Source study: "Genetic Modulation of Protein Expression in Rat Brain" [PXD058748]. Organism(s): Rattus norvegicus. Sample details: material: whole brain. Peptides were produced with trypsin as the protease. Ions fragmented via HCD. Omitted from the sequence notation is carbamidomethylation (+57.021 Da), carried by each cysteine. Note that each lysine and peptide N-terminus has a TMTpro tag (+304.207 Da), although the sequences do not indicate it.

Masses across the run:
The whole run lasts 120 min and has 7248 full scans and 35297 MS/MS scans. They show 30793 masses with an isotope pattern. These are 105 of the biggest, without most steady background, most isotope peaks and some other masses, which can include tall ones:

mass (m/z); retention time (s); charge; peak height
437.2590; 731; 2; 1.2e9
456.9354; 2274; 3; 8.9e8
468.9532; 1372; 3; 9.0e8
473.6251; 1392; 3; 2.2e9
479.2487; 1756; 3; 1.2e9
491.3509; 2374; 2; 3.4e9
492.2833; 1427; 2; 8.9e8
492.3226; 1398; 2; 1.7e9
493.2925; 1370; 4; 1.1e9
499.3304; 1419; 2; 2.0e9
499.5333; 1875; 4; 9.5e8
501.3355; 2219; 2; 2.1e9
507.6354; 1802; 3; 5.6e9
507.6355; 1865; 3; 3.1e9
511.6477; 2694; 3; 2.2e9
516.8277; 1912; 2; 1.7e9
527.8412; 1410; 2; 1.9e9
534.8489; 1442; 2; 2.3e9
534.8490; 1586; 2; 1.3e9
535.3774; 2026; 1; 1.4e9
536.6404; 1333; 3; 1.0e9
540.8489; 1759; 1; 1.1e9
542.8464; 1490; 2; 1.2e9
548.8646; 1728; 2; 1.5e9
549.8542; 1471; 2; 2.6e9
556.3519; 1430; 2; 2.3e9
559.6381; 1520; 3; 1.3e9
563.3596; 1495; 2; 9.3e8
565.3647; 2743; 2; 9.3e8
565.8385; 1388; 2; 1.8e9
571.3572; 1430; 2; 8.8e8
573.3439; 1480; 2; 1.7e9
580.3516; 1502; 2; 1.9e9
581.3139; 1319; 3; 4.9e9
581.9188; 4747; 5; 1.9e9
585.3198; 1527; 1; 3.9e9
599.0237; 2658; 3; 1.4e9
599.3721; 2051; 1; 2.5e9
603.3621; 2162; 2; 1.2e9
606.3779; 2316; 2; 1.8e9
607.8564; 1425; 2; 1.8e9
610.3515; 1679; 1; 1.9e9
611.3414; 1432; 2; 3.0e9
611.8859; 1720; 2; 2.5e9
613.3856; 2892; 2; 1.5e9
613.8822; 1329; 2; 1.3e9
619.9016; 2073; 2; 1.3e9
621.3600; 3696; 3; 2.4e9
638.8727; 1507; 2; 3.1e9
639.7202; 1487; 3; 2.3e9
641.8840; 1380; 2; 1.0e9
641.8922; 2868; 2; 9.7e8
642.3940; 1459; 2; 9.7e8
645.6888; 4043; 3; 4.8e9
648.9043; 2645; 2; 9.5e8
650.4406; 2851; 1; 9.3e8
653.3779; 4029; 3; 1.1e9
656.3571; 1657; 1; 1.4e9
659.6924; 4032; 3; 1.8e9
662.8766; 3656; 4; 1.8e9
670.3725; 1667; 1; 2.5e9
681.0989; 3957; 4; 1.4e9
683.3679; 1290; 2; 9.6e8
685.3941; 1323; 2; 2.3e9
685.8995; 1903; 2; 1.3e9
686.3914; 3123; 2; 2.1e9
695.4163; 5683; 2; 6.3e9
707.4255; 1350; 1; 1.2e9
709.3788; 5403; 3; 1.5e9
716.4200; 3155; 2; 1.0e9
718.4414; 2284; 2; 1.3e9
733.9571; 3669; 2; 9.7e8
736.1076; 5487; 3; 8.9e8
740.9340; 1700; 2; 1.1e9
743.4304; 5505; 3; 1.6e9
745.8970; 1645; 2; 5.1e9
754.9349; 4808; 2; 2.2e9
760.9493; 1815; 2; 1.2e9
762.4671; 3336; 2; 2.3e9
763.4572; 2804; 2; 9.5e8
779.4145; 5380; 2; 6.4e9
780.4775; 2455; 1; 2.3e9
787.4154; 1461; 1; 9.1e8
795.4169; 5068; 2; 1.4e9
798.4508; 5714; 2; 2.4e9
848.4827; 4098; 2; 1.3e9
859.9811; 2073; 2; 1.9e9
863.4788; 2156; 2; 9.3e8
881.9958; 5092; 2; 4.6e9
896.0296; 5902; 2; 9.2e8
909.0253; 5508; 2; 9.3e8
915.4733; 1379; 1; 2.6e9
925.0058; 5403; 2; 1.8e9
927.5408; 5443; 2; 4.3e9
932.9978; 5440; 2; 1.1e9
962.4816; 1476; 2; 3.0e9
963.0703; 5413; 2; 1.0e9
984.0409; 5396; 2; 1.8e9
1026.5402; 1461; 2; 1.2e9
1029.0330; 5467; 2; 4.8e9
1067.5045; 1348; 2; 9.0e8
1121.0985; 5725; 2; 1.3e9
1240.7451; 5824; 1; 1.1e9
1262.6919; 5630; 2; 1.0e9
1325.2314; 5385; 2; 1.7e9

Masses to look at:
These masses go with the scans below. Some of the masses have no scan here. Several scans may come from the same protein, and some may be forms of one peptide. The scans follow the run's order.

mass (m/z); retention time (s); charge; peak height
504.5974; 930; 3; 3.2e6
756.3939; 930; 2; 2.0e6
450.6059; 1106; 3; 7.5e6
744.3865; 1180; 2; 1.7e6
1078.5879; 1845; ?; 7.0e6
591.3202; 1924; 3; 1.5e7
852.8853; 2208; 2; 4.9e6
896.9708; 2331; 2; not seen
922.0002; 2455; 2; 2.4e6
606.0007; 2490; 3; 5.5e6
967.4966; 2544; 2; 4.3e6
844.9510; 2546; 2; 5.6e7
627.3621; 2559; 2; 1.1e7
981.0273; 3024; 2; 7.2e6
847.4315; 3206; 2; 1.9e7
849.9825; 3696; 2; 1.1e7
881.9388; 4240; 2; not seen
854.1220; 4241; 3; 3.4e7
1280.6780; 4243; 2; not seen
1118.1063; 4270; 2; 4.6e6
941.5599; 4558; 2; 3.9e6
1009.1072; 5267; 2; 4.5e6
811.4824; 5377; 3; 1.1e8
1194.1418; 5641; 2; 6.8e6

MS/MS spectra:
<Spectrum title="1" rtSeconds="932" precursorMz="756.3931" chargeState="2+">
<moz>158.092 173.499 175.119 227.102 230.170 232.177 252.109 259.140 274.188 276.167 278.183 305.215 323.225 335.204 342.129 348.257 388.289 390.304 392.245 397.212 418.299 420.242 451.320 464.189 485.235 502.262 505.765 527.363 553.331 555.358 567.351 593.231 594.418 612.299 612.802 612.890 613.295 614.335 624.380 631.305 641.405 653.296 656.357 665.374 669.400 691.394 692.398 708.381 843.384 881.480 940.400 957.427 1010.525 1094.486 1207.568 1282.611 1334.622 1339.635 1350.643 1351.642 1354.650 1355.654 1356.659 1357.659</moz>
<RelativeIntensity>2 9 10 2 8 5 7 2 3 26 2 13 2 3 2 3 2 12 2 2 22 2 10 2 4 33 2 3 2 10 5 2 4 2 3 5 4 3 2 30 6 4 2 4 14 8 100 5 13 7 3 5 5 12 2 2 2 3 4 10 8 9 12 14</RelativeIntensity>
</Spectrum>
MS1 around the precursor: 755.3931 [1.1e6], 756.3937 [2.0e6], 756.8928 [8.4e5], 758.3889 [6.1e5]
Proposed sequence: IHNPDEPETR, 99%
From: C2 calcium-dependent domain containing 5 (C2cd5, A0ABK0LND7)
Labelled peaks:
175.119  y1
276.167  y2
502.262  y4
631.305  y5
843.384  y7
957.427  y8
1094.486  y9
418.299  b1
555.358  b2
669.400  b3
881.480  b5
1010.525  b6
505.765  b6^2
158.092  y1-NH3
259.140  y2-NH3
485.235  y4-NH3
613.295  y5-H2O
940.400  y8-NH3
390.304  a1
527.363  a2
641.405  a3
227.102  int EP
252.109  int HN
342.129  int PDE
464.189  int HNPD
305.215  tag ion

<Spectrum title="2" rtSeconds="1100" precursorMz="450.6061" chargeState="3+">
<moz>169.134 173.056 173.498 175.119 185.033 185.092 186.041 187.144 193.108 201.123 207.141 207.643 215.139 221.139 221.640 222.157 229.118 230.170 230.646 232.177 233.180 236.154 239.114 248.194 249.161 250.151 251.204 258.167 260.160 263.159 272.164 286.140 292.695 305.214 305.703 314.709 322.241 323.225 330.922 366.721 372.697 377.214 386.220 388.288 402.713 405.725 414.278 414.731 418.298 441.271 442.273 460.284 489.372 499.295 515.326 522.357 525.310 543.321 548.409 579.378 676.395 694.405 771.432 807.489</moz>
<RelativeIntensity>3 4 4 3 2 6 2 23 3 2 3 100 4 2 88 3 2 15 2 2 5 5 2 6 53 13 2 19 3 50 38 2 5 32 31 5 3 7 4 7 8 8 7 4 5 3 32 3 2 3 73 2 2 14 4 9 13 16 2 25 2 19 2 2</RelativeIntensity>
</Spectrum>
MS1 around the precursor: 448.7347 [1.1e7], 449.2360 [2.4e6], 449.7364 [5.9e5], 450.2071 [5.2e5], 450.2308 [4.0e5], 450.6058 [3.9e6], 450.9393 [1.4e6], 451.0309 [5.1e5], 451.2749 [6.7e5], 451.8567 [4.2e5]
Proposed sequence: HTLDGAK, 98%
From: Adenylate cyclase type 2 (Adcy2, P26769)
Labelled peaks:
522.357  y2
579.378  y3
694.405  y4
807.489  y5
442.273  b1
221.640  b1^2
543.321  b2
272.164  b2^2
771.432  b4
386.220  b4^2
414.731  b5^2
676.395  y4-H2O
525.310  b2-H2O
263.159  b2-H2O^2
377.214  b4-H2O^2
405.725  b5-H2O^2
414.278  a1
515.326  a2
173.056  int DG
187.144  int TL-CO
201.123  int LD-CO
215.139  int TL
229.118  int LD
286.140  int LDG
305.214  tag ion

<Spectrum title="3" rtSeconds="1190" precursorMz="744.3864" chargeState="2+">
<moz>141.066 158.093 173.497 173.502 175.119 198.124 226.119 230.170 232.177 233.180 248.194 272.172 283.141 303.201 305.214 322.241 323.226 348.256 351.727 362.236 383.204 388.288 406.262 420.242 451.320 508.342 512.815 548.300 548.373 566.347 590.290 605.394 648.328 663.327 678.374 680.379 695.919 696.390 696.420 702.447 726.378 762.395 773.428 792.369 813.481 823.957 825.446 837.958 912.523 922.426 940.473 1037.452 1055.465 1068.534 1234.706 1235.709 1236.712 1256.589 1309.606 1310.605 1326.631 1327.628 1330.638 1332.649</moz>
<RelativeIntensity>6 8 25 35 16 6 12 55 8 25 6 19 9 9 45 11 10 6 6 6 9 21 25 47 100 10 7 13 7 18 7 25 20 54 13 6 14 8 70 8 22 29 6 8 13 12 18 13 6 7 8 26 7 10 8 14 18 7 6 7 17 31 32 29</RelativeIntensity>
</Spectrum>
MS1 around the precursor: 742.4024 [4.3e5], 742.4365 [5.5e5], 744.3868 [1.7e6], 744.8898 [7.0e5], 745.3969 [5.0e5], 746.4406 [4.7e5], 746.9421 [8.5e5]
Proposed sequence: DQDVCDK, 99%
From: Putative pre-mRNA-splicing factor ATP-dependent RNA helicase DHX32 (Dhx32, A6HX39)
Labelled peaks:
451.320  y1
566.347  y2
726.378  y3
825.446  y4
940.473  y5
1068.534  y6
420.242  b1
548.300  b2
663.327  b3
762.395  b4
922.426  b5
1037.452  b6
305.214  tag ion

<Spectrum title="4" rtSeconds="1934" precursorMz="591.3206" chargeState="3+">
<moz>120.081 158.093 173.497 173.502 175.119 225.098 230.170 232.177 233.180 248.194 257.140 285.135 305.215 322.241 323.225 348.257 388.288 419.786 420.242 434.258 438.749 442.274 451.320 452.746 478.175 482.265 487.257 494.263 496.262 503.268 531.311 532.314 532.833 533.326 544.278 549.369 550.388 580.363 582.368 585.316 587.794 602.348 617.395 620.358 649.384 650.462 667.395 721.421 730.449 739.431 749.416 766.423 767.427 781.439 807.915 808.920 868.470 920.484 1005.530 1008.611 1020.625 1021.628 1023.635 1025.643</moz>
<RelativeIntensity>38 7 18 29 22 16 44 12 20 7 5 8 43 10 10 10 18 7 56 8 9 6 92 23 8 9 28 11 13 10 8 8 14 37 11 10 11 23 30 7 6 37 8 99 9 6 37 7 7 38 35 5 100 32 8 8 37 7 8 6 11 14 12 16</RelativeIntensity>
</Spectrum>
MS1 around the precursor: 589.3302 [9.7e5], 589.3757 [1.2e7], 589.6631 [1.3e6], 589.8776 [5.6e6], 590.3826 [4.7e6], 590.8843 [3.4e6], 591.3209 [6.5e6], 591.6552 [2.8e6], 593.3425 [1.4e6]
Proposed sequence: DLSFHSNSEK, 99%
From: Immunoglobulin-like domain containing receptor 2 (Ildr2, D3ZGJ1)
Labelled peaks:
451.320  y1
580.363  y2
667.395  y3
781.439  y4
868.470  y5
1005.530  y6
503.268  y6^2
420.242  b1
533.326  b2
620.358  b3
767.427  b4
452.746  b5^2
496.262  b6^2
649.384  y3-H2O
494.263  y6-H2O^2
602.348  b3-H2O
749.416  b4-H2O
487.257  b6-H2O^2
544.278  b7-H2O^2
587.794  b8-H2O^2
739.431  a4
585.316  precursor-H2O^3
225.098  int HS
257.140  int FH-CO
285.135  int FH
120.081  imm. F
305.215  tag ion

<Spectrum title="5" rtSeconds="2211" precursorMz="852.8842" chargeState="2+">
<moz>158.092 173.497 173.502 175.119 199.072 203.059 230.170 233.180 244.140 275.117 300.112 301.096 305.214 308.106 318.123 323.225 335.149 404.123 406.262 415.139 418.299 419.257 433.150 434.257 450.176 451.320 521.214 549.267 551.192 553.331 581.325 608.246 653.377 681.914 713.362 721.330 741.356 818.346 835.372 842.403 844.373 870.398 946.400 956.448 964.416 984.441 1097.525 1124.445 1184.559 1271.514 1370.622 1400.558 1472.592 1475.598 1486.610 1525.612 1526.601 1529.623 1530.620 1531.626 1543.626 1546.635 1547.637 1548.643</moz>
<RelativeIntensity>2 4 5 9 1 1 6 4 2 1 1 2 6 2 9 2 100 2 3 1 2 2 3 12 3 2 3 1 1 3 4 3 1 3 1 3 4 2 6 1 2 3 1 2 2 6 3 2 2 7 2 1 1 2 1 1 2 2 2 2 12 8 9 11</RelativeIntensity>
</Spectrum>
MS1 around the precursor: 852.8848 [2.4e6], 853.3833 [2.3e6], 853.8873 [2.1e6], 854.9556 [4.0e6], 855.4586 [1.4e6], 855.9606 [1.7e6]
Proposed sequence: EFCENLSADCR, 99%
From: Protein phosphatase 2 scaffold subunit A alpha (Ppp2r1a, A0ABK0M661)
Labelled peaks:
175.119  y1
335.149  y2
450.176  y3
521.214  y4
608.246  y5
721.330  y6
835.372  y7
964.416  y8
1124.445  y9
1271.514  y10
434.257  b1
581.325  b2
741.356  b3
870.398  b4
984.441  b5
1097.525  b6
1184.559  b7
1370.622  b9
158.092  y1-NH3
318.123  y2-NH3
433.150  y3-NH3
818.346  y7-NH3
946.400  y8-H2O
406.262  a1
553.331  a2
713.362  a3
842.403  a4
956.448  a5
844.373  precursor-NH3^2
308.106  int FC
404.123  int CEN
551.192  int FCEN
305.214  tag ion

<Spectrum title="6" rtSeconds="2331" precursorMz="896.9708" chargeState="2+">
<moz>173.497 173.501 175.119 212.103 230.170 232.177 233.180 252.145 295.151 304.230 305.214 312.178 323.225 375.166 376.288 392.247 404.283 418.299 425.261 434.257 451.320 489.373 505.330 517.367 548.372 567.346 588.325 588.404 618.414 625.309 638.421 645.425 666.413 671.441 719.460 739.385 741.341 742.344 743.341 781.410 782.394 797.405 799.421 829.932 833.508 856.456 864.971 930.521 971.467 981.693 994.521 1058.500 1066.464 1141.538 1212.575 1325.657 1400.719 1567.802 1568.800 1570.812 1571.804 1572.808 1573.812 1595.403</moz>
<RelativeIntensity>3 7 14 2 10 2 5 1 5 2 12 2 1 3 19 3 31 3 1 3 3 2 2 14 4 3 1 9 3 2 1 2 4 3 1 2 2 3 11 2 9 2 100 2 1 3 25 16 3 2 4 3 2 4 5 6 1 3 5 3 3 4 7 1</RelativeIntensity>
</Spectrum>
Proposed sequence: VLAM(+15.99)SGDPNYLHR, 99%
From: Protein phosphatase 2 scaffold subunit A alpha (Ppp2r1a, A0ABK0M661)
Labelled peaks:
175.119  y1
312.178  y2
425.261  y3
588.325  y4
799.421  y6
971.467  y8
1058.500  y9
404.283  b1
517.367  b2
588.404  b3
994.521  b7
295.151  y2-NH3
782.394  y6-NH3
1141.538  y10-CH4SO
1212.575  y11-CH4SO
1325.657  y12-CH4SO
671.441  b4-CH4SO
930.521  b7-CH4SO
376.288  a1
489.373  a2
864.971  precursor-CH4SO^2
212.103  int PN
375.166  int PNY
625.309  int PNYLH
305.214  tag ion

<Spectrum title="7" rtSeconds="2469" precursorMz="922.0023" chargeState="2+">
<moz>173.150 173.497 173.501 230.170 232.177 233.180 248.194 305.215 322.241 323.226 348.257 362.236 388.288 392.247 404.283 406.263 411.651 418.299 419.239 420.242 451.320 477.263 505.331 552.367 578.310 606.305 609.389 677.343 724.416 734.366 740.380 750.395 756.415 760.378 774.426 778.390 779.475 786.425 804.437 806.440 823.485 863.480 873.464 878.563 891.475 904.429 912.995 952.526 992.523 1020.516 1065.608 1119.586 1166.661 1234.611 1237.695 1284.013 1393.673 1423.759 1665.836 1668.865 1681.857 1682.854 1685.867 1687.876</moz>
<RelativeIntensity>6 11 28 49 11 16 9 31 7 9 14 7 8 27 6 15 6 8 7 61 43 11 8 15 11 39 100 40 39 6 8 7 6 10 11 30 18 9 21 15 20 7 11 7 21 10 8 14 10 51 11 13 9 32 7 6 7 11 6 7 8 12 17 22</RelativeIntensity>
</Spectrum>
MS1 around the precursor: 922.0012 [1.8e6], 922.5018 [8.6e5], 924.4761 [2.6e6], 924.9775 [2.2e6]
Proposed sequence: DGEATLEVDGTK, 99%
From: Growth arrest-specific protein 6 (Gas6, Q63772)
Labelled peaks:
451.320  y1
552.367  y2
609.389  y3
724.416  y4
823.485  y5
952.526  y6
1065.608  y7
1166.661  y8
1237.695  y9
1423.759  y11
420.242  b1
477.263  b2
606.305  b3
677.343  b4
778.390  b5
891.475  b6
1020.516  b7
1119.586  b8
1234.611  b9
760.378  b5-H2O
873.464  b6-H2O
392.247  a1
578.310  a3
750.395  a5
863.480  a6
992.523  a7
912.995  precursor-H2O^2
305.215  tag ion

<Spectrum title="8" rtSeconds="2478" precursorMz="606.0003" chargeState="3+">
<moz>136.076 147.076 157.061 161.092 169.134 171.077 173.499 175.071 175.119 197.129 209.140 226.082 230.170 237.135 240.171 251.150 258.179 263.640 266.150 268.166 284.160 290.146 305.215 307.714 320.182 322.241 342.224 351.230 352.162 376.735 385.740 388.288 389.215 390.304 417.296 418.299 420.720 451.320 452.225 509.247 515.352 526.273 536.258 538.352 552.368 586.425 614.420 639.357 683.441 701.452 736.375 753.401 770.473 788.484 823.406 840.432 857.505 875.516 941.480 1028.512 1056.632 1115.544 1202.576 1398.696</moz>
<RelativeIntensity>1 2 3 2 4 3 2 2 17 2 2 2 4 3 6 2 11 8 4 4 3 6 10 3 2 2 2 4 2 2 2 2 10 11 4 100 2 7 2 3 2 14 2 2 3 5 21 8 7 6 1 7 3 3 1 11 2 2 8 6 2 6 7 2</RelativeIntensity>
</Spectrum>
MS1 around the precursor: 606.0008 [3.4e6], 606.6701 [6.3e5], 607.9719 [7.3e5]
Proposed sequence: LPVSSSTSNLHVDR, 99%
From: Tetratricopeptide repeat protein 7B (Ttc7b, A0A8I6A7F1)
Labelled peaks:
175.119  y1
290.146  y2
389.215  y3
526.273  y4
263.640  y4^2
639.357  y5
320.182  y5^2
753.401  y6
840.432  y7
420.720  y7^2
941.480  y8
1028.512  y9
1115.544  y10
1202.576  y11
1398.696  y13
418.299  b1
515.352  b2
614.420  b3
701.452  b4
788.484  b5
875.516  b6
509.247  y4-NH3
736.375  y6-NH3
823.406  y7-NH3
683.441  b4-H2O
770.473  b5-H2O
857.505  b6-H2O
390.304  a1
586.425  a3
147.076  int SS-CO
157.061  int SS-H2O
169.134  int PV-CO
175.071  int SS
197.129  int PV
209.140  int HV-CO
237.135  int HV
251.150  int LH
266.150  int PVS-H2O
284.160  int PVS
352.162  int HVD
452.225  int SNLH
305.215  tag ion

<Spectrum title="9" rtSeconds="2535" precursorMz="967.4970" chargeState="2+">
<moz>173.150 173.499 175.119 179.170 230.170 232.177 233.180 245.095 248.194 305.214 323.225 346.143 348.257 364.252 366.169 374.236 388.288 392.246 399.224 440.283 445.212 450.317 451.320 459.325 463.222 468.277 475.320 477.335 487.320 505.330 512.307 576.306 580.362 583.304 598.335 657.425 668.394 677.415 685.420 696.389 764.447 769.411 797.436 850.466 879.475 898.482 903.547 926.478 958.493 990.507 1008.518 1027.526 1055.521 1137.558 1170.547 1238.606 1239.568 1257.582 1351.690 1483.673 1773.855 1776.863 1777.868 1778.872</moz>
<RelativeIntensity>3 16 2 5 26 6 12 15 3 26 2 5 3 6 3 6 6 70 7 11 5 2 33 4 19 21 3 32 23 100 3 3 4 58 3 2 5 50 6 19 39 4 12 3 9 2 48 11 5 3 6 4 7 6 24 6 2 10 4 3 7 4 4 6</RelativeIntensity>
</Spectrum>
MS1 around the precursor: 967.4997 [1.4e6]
Proposed sequence: YDITEEDSPEK, 99%
From: Phosphorylated adapter RNA export protein (Phax, Q63068)
Labelled peaks:
451.320  y1
580.362  y2
677.415  y3
764.447  y4
879.475  y5
1008.518  y6
1137.558  y7
1238.606  y8
1351.690  y9
468.277  b1
583.304  b2
696.389  b3
797.436  b4
926.478  b5
1055.521  b6
1170.547  b7
1257.582  b8
1483.673  b10
990.507  y6-H2O
1239.568  b8-H2O
440.283  a1
668.394  a3
898.482  a5
1027.526  a6
958.493  precursor-H2O^2
305.214  tag ion

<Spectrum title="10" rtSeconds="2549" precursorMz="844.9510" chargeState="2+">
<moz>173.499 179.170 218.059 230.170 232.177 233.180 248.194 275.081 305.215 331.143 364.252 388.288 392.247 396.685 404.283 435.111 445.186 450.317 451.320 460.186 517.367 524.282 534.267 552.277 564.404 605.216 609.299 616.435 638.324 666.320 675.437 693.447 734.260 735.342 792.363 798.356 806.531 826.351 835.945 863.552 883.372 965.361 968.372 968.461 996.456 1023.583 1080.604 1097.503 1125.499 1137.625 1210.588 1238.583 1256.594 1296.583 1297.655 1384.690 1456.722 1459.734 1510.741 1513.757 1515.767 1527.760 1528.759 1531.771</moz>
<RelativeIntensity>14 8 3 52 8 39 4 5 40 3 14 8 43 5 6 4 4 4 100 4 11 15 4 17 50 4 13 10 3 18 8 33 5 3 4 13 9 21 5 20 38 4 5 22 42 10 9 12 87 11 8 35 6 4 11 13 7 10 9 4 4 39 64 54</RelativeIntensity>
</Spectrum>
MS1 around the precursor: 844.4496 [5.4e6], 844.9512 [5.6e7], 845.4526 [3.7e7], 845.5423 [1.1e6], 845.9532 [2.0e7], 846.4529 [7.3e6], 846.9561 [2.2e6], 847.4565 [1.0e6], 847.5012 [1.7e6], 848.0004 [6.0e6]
Proposed sequence: SCGGCGLEIK, 99%
From: Actin-binding LIM protein 2 (Ablim2, Q6KC51)
Labelled peaks:
451.320  y1
564.404  y2
693.447  y3
806.531  y4
863.552  y5
1023.583  y6
1080.604  y7
1137.625  y8
1297.655  y9
392.247  b1
552.277  b2
609.299  b3
666.320  b4
826.351  b5
883.372  b6
996.456  b7
1125.499  b8
1238.583  b9
675.437  y3-H2O
534.267  b2-H2O
364.252  a1
524.282  a2
638.324  a4
798.356  a5
968.461  a7
1097.503  a8
1210.588  a9
835.945  precursor-H2O^2
218.059  int CG
275.081  int CGG
331.143  int CGL
435.111  int CGGC
460.186  int CGLE
305.215  tag ion

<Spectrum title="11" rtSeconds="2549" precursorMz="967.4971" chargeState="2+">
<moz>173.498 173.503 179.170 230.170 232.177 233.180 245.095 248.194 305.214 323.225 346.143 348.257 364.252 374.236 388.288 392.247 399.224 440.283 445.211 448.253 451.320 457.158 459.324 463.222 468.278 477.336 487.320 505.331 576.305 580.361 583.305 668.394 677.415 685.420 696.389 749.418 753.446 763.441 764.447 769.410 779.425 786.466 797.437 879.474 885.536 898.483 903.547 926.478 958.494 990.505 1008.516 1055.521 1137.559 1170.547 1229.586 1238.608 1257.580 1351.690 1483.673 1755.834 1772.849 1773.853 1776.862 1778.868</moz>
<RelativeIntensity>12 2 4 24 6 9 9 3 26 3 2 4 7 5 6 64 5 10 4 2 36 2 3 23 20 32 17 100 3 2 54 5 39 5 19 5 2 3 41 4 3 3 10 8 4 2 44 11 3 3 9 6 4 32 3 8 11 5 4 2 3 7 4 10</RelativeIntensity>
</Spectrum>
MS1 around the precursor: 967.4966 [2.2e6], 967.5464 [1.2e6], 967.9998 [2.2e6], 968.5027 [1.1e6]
The same precursor as scan 9 and at about the same time. Shared peaks include that scan's y2, y3, y4, y5, y6, y7, y8 and y9.
Proposed sequence: YDITEEDSPEK, 99%
From: Phosphorylated adapter RNA export protein (Phax, Q63068)
Labelled peaks:
451.320  y1
580.361  y2
677.415  y3
764.447  y4
879.474  y5
1008.516  y6
1137.559  y7
1238.608  y8
1351.690  y9
468.278  b1
583.305  b2
696.389  b3
797.437  b4
926.478  b5
1055.521  b6
1170.547  b7
1257.580  b8
1483.673  b10
990.505  y6-H2O
779.425  b4-H2O
440.283  a1
668.394  a3
898.483  a5
1229.586  a8
958.494  precursor-H2O^2
305.214  tag ion

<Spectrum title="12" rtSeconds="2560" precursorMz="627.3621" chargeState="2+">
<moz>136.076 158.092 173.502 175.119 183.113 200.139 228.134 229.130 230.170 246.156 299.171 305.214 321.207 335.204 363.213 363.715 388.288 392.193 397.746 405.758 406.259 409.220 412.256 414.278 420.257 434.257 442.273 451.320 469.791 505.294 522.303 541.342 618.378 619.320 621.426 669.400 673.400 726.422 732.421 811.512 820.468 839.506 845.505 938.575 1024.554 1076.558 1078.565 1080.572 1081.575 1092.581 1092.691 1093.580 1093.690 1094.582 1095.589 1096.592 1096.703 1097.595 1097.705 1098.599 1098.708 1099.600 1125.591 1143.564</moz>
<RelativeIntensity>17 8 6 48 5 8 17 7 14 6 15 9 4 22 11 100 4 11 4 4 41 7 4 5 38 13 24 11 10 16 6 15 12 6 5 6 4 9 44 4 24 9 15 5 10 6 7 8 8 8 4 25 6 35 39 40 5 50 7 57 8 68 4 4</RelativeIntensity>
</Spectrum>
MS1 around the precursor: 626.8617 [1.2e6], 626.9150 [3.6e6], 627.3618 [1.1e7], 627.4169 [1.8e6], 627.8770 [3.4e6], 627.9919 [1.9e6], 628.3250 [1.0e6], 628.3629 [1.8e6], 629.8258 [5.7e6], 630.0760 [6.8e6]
Proposed sequence: EALNIYAR, 99%
From: Tetratricopeptide repeat protein 7B (Ttc7b, A0A8I6A7F1)
Labelled peaks:
175.119  y1
246.156  y2
409.220  y3
522.303  y4
820.468  y7
434.257  b1
505.294  b2
618.378  b3
732.421  b4
845.505  b5
158.092  y1-NH3
229.130  y2-NH3
392.193  y3-NH3
619.320  y5-NH3
406.259  a1
299.171  int ALN
412.256  int ALNI
136.076  imm. Y
305.214  tag ion

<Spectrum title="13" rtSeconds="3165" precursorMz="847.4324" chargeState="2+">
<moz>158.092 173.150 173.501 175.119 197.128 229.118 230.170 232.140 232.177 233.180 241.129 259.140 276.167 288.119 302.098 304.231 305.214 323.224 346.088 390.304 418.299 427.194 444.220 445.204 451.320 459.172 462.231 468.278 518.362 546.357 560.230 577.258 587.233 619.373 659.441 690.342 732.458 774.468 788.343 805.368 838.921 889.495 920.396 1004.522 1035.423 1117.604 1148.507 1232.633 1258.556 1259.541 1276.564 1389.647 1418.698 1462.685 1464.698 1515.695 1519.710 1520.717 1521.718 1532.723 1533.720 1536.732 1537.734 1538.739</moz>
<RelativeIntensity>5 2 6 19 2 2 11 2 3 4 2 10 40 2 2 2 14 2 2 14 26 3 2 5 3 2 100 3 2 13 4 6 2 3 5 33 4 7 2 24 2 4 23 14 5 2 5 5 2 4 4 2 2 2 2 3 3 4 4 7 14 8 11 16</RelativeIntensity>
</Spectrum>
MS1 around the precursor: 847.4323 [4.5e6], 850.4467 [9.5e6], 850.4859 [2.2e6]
Proposed sequence: LQLDDDIDGETR, 99%
From: Sorting nexin-30 (Snx30, A0A0G2JUF2)
Labelled peaks:
175.119  y1
276.167  y2
462.231  y4
577.258  y5
690.342  y6
805.368  y7
920.396  y8
1035.423  y9
1148.507  y10
1276.564  y11
418.299  b1
546.357  b2
659.441  b3
774.468  b4
889.495  b5
1004.522  b6
1117.604  b7
1232.633  b8
1418.698  b10
158.092  y1-NH3
259.140  y2-NH3
444.220  y4-H2O
445.204  y4-NH3
560.230  y5-NH3
788.343  y7-NH3
1258.556  y11-H2O
1259.541  y11-NH3
390.304  a1
518.362  a2
838.921  precursor-NH3^2
229.118  int LD
288.119  int GET
302.098  int DGE
346.088  int DDD
459.172  int LDDD
305.214  tag ion

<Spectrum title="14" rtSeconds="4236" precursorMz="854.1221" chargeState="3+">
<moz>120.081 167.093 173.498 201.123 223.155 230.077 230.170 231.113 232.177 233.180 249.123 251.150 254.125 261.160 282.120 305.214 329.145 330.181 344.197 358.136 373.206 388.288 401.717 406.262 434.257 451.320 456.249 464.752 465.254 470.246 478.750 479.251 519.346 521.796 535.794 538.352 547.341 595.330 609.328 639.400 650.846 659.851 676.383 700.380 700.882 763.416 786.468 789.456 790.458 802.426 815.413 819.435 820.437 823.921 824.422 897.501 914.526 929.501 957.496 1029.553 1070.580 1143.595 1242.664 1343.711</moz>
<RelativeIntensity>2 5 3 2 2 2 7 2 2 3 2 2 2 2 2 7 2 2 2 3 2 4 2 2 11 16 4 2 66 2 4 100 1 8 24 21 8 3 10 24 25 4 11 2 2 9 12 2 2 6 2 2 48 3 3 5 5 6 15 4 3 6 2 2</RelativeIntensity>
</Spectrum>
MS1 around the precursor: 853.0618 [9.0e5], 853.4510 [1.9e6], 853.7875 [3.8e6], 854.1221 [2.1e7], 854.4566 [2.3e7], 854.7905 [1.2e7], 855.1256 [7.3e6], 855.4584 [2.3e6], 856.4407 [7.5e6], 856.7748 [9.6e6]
Proposed sequence: EIESGHIFTVNDQFTSK, 99%
From: Cullin-3 (Cul3, B5DF89)
Labelled peaks:
451.320  y1
538.352  y2
639.400  y3
786.468  y4
914.526  y5
1029.553  y6
1143.595  y7
1242.664  y8
1343.711  y9
434.257  b1
547.341  b2
676.383  b3
763.416  b4
820.437  b5
957.496  b6
479.251  b6^2
1070.580  b7
535.794  b7^2
609.328  b8^2
659.851  b9^2
823.921  b12^2
897.501  y5-NH3
470.246  b6-H2O^2
650.846  b9-H2O^2
700.380  b10-H2O^2
815.413  b12-NH3^2
406.262  a1
519.346  a2
929.501  a6
201.123  int TV
223.155  int HI-CO
230.077  int ND
231.113  int FT-H2O
249.123  int FT
251.150  int HI
261.160  int IF
282.120  int SGH
329.145  int VND
358.136  int NDQ
120.081  imm. F
305.214  tag ion
700.882  b10-H2O^2 13C
824.422  b12^2 13C

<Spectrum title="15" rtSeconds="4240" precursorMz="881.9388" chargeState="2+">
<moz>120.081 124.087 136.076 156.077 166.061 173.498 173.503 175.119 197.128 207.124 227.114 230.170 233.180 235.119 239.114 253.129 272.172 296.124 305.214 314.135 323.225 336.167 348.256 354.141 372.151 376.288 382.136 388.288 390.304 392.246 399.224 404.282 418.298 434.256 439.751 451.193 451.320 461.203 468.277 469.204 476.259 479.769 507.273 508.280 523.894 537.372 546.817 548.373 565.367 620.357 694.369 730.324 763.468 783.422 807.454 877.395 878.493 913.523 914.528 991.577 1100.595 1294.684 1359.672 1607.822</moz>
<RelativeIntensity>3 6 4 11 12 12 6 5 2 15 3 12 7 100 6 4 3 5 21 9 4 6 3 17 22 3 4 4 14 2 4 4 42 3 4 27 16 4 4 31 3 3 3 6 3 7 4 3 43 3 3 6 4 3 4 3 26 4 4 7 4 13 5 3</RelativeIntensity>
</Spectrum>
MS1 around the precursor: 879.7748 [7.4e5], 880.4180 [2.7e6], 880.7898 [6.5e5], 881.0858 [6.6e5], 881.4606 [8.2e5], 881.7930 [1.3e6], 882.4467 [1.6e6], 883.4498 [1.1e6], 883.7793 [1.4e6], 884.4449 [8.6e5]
Proposed sequence: LFPTDITSDPHTD, 90%
From: Putative GTP-binding protein 6 (Gtpbp6, A0A8I5ZU18)
Labelled peaks:
372.151  y3
469.204  y4
418.298  b1
565.367  b2
763.468  b4
878.493  b5
991.577  b6
1294.684  b9
354.141  y3-H2O
451.193  y4-H2O
390.304  a1
537.372  a2
207.124  int PH-CO
235.119  int PH
239.114  int HT
296.124  int PTD-H2O
314.135  int PTD
336.167  int PHT
461.203  int FPTD
120.081  imm. F
305.214  tag ion

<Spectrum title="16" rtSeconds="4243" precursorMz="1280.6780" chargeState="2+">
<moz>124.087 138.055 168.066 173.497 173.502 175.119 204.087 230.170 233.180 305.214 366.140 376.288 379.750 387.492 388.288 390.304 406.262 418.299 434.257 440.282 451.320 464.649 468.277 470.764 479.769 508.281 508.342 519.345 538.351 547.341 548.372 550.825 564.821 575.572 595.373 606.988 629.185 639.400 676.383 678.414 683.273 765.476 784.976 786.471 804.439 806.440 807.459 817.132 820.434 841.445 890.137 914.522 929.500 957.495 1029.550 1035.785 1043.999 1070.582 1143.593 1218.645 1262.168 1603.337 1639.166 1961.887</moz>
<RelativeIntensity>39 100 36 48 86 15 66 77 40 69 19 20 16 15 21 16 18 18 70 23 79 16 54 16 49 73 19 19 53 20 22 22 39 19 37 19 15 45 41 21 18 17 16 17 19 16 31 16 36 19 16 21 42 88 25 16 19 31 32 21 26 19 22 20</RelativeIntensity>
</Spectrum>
The same neutral mass as scan 14, in a different charge state and at about the same time. Shared peaks include that scan's b7, y1, y2, y3, y4, y5, y6 and y7.
Proposed sequence: EIESGHIFTVNDQFTSK, 99%
From: Cullin-3 (Cul3, B5DF89)
Labelled peaks:
451.320  y1
538.351  y2
639.400  y3
786.471  y4
914.522  y5
1029.550  y6
1143.593  y7
434.257  b1
547.341  b2
676.383  b3
820.434  b5
957.495  b6
1070.582  b7
406.262  a1
519.345  a2
929.500  a6
305.214  tag ion

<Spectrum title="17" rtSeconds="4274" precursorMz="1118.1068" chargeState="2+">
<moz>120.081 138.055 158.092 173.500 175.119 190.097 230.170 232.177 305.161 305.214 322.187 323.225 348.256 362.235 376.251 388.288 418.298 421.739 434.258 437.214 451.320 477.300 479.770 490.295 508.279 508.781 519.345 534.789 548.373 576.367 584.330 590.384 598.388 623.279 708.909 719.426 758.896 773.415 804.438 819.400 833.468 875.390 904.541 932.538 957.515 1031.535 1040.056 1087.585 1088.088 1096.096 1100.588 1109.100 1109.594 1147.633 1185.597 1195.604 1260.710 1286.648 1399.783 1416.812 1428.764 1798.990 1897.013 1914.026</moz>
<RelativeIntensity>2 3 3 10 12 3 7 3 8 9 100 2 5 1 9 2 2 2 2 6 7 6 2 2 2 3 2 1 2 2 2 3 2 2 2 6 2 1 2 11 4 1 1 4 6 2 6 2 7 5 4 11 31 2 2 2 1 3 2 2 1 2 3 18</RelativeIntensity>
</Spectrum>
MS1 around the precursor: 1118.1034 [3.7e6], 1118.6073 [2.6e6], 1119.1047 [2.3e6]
Proposed sequence: ATLENVTNLRPVGEDFR, 99%
From: CXXC motif containing zinc binding protein (Czib, Q498R7)
Labelled peaks:
175.119  y1
322.187  y2
437.214  y3
623.279  y5
819.400  y7
758.896  y13^2
376.251  b1
477.300  b2
590.384  b3
719.426  b4
833.468  b5
932.538  b6
1147.633  b8
1260.710  b9
1416.812  b10
708.909  b10^2
1798.990  b14
1914.026  b15
957.515  b15^2
158.092  y1-NH3
305.161  y2-NH3
1185.597  y10-NH3
1286.648  y11-NH3
1399.783  b10-NH3
1897.013  b15-NH3
348.256  a1
904.541  a6
1109.100  precursor-H2O^2
1109.594  precursor-NH3^2
120.081  imm. F
305.214  tag ion

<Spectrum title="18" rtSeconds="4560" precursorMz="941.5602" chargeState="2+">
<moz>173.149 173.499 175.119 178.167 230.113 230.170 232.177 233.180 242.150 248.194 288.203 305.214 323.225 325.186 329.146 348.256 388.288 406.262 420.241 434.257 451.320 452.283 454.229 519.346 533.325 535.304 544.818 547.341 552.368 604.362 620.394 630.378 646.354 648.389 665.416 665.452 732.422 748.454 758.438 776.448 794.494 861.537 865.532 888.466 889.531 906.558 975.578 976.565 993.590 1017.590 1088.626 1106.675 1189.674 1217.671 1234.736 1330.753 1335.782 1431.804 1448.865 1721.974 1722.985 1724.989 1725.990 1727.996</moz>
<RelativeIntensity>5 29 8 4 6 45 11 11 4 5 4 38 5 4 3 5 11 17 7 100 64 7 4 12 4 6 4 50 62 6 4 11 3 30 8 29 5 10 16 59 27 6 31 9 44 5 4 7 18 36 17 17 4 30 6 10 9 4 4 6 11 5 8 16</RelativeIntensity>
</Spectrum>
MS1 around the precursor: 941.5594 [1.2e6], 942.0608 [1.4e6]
Proposed sequence: EITQLQAEITK, 99%
From: Huntingtin-associated protein 1 (Hap1, P54256)
Labelled peaks:
451.320  y1
552.368  y2
665.452  y3
794.494  y4
865.532  y5
993.590  y6
1106.675  y7
1234.736  y8
1335.782  y9
1448.865  y10
434.257  b1
547.341  b2
648.389  b3
776.448  b4
889.531  b5
1017.590  b6
1088.626  b7
1217.671  b8
1330.753  b9
1431.804  b10
975.578  y6-H2O
976.565  y6-NH3
630.378  b3-H2O
758.438  b4-H2O
406.262  a1
519.346  a2
620.394  a3
748.454  a4
861.537  a5
1189.674  a8
230.113  int TQ
242.150  int QL
329.146  int QAE
305.214  tag ion

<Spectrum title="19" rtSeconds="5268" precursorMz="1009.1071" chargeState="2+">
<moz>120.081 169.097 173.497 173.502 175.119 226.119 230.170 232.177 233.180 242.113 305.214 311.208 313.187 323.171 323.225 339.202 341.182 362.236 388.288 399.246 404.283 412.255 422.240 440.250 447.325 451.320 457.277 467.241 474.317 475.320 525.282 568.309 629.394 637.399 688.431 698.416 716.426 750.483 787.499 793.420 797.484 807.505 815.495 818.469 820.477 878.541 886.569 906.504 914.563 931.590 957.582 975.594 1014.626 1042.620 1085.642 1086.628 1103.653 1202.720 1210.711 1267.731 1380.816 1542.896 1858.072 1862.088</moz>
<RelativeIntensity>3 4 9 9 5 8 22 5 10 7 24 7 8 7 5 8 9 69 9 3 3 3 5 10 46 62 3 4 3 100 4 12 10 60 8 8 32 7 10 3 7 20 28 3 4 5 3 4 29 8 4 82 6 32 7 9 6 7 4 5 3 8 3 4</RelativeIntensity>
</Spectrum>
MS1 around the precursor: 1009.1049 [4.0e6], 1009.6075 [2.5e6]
Proposed sequence: GLPGSVVQPAGIWK, 99%
From: Dol-P-Man:Man(5)GlcNAc(2)-PP-Dol alpha-1,3-mannosyltransferase (Alg3, F1M8K7)
Labelled peaks:
451.320  y1
637.399  y2
750.483  y3
807.505  y4
878.541  y5
975.594  y6
1103.653  y7
1202.720  y8
1542.896  y12
362.236  b1
475.320  b2
629.394  b4
716.426  b5
815.495  b6
914.563  b7
1042.620  b8
1210.711  b10
1267.731  b11
1380.816  b12
1086.628  y7-NH3
698.416  b5-H2O
797.484  b6-H2O
447.325  a2
688.431  a5
787.499  a6
886.569  a7
1014.626  a8
169.097  int PA
226.119  int QP
242.113  int PGS
339.202  int PAGI
341.182  int PGSV
440.250  int PGSVV
525.282  int PAGIW
568.309  int PGSVVQ
305.214  tag ion

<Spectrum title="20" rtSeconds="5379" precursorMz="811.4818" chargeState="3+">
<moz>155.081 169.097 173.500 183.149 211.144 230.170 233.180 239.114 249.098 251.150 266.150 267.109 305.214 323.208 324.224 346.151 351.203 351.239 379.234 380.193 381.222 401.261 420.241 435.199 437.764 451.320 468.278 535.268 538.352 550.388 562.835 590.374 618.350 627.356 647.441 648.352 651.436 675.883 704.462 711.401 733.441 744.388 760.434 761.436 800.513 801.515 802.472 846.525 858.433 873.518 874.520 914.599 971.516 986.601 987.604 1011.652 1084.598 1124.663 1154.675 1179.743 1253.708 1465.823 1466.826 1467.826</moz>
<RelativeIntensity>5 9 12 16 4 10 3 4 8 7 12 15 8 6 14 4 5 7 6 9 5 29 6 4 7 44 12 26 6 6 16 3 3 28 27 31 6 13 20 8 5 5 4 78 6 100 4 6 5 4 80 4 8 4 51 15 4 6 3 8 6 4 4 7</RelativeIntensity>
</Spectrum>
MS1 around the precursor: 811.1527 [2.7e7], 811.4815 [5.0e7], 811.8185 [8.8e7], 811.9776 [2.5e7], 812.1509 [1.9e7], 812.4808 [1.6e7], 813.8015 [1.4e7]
Proposed sequence: DDILIIHEPAPLPGPVK, 99%
From: KIAA1549 homolog (Kiaa1549, D3Z9D0)
Labelled peaks:
451.320  y1
550.388  y2
647.441  y3
324.224  y3^2
704.462  y4
801.515  y5
401.261  y5^2
914.599  y6
1011.652  y7
1179.743  y9
590.374  y9^2
420.241  b1
535.268  b2
648.352  b3
761.436  b4
874.520  b5
987.604  b6
1124.663  b7
562.835  b7^2
1253.708  b8
627.356  b8^2
675.883  b9^2
711.401  b10^2
618.350  b8-H2O^2
733.441  a4
846.525  a5
155.081  int PG
169.097  int PA
183.149  int PL-CO
211.144  int PL
239.114  int HE-CO
249.098  int HE-H2O
251.150  int IH
266.150  int PAP
267.109  int HE
351.203  int PGPV
379.234  int PAPL
380.193  int IHE
435.199  int HEPA
305.214  tag ion

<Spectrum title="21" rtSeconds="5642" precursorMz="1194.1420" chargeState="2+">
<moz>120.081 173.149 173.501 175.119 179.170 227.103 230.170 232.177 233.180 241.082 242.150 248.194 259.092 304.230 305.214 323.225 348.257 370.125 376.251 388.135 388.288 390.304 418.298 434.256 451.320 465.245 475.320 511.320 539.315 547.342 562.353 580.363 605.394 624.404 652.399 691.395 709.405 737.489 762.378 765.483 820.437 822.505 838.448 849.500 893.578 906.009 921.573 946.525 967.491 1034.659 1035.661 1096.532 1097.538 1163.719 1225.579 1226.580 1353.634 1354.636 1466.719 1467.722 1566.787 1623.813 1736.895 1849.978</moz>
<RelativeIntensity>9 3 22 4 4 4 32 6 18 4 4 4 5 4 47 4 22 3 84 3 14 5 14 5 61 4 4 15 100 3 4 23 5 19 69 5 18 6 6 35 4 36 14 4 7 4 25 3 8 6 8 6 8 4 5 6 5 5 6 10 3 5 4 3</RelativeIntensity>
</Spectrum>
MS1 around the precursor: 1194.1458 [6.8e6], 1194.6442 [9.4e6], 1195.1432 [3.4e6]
Proposed sequence: AYILGVLQEEEEEEK, 99%
From: Coiled-coil domain-containing protein 43 (Ccdc43, Q5BK07)
Labelled peaks:
451.320  y1
580.363  y2
709.405  y3
838.448  y4
967.491  y5
1096.532  y6
1225.579  y7
1353.634  y8
1466.719  y9
376.251  b1
539.315  b2
652.399  b3
765.483  b4
822.505  b5
921.573  b6
1034.659  b7
562.353  y2-H2O
691.395  y3-H2O
820.437  y4-H2O
348.257  a1
511.320  a2
624.404  a3
737.489  a4
893.578  a6
241.082  int EE-H2O
242.150  int LQ
259.092  int EE
370.125  int EEE-H2O
388.135  int EEE
305.214  tag ion
1035.661  b7 13C
1097.538  y6 13C
1226.580  y7 13C
1354.636  y8 13C
1467.722  y9 13C

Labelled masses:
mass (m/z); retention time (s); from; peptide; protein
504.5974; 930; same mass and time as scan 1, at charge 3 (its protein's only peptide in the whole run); IHNPDEPETR; C2cd5 (rests on one peptide)
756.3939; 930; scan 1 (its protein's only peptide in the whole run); IHNPDEPETR; C2cd5 (rests on one peptide)
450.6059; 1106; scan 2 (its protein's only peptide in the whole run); HTLDGAK; Adcy2 (rests on one peptide)
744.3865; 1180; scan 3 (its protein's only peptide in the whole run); DQDVCDK; Dhx32 (rests on one peptide)
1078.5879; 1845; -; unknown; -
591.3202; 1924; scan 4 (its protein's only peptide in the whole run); DLSFHSNSEK; Ildr2 (rests on one peptide)
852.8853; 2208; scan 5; EFCENLSADCR; Ppp2r1a
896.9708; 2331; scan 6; VLAM(+15.99)SGDPNYLHR; Ppp2r1a
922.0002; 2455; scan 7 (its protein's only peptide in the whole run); DGEATLEVDGTK; Gas6 (rests on one peptide)
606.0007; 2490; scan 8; LPVSSSTSNLHVDR; Ttc7b
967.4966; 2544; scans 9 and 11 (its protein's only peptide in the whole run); YDITEEDSPEK; Phax (rests on one peptide)
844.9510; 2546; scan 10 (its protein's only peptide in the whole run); SCGGCGLEIK; Ablim2 (rests on one peptide)
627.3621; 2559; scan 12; EALNIYAR; Ttc7b
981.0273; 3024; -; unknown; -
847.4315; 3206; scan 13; LQLDDDIDGETR; Snx30
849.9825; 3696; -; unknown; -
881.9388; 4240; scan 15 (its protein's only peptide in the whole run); LFPTDITSDPHTD; Gtpbp6 (rests on one peptide)
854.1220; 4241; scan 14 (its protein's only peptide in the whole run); EIESGHIFTVNDQFTSK; Cul3 (rests on one peptide)
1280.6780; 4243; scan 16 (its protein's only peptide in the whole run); EIESGHIFTVNDQFTSK; Cul3 (rests on one peptide)
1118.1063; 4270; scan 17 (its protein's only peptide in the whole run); ATLENVTNLRPVGEDFR; Czib (rests on one peptide)
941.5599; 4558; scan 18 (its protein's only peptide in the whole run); EITQLQAEITK; Hap1 (rests on one peptide)
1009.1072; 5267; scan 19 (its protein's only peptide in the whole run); GLPGSVVQPAGIWK; Alg3 (rests on one peptide)
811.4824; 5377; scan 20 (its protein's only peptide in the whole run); DDILIIHEPAPLPGPVK; KIAA1549 homolog (D3Z9D0) (rests on one peptide)
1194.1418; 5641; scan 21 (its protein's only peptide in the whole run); AYILGVLQEEEEEEK; Ccdc43 (rests on one peptide)

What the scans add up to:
- Scans 5 and 6: 2 peptides of Protein phosphatase 2 scaffold subunit A alpha (Ppp2r1a, A0ABK0M661). These scans cover residues 308-318 and 486-498 of its 593 residues.
- Scans 8 and 12: 2 peptides of Tetratricopeptide repeat protein 7B (Ttc7b, A0A8I6A7F1). These scans cover residues 115-122 and 155-168 of its 914 residues.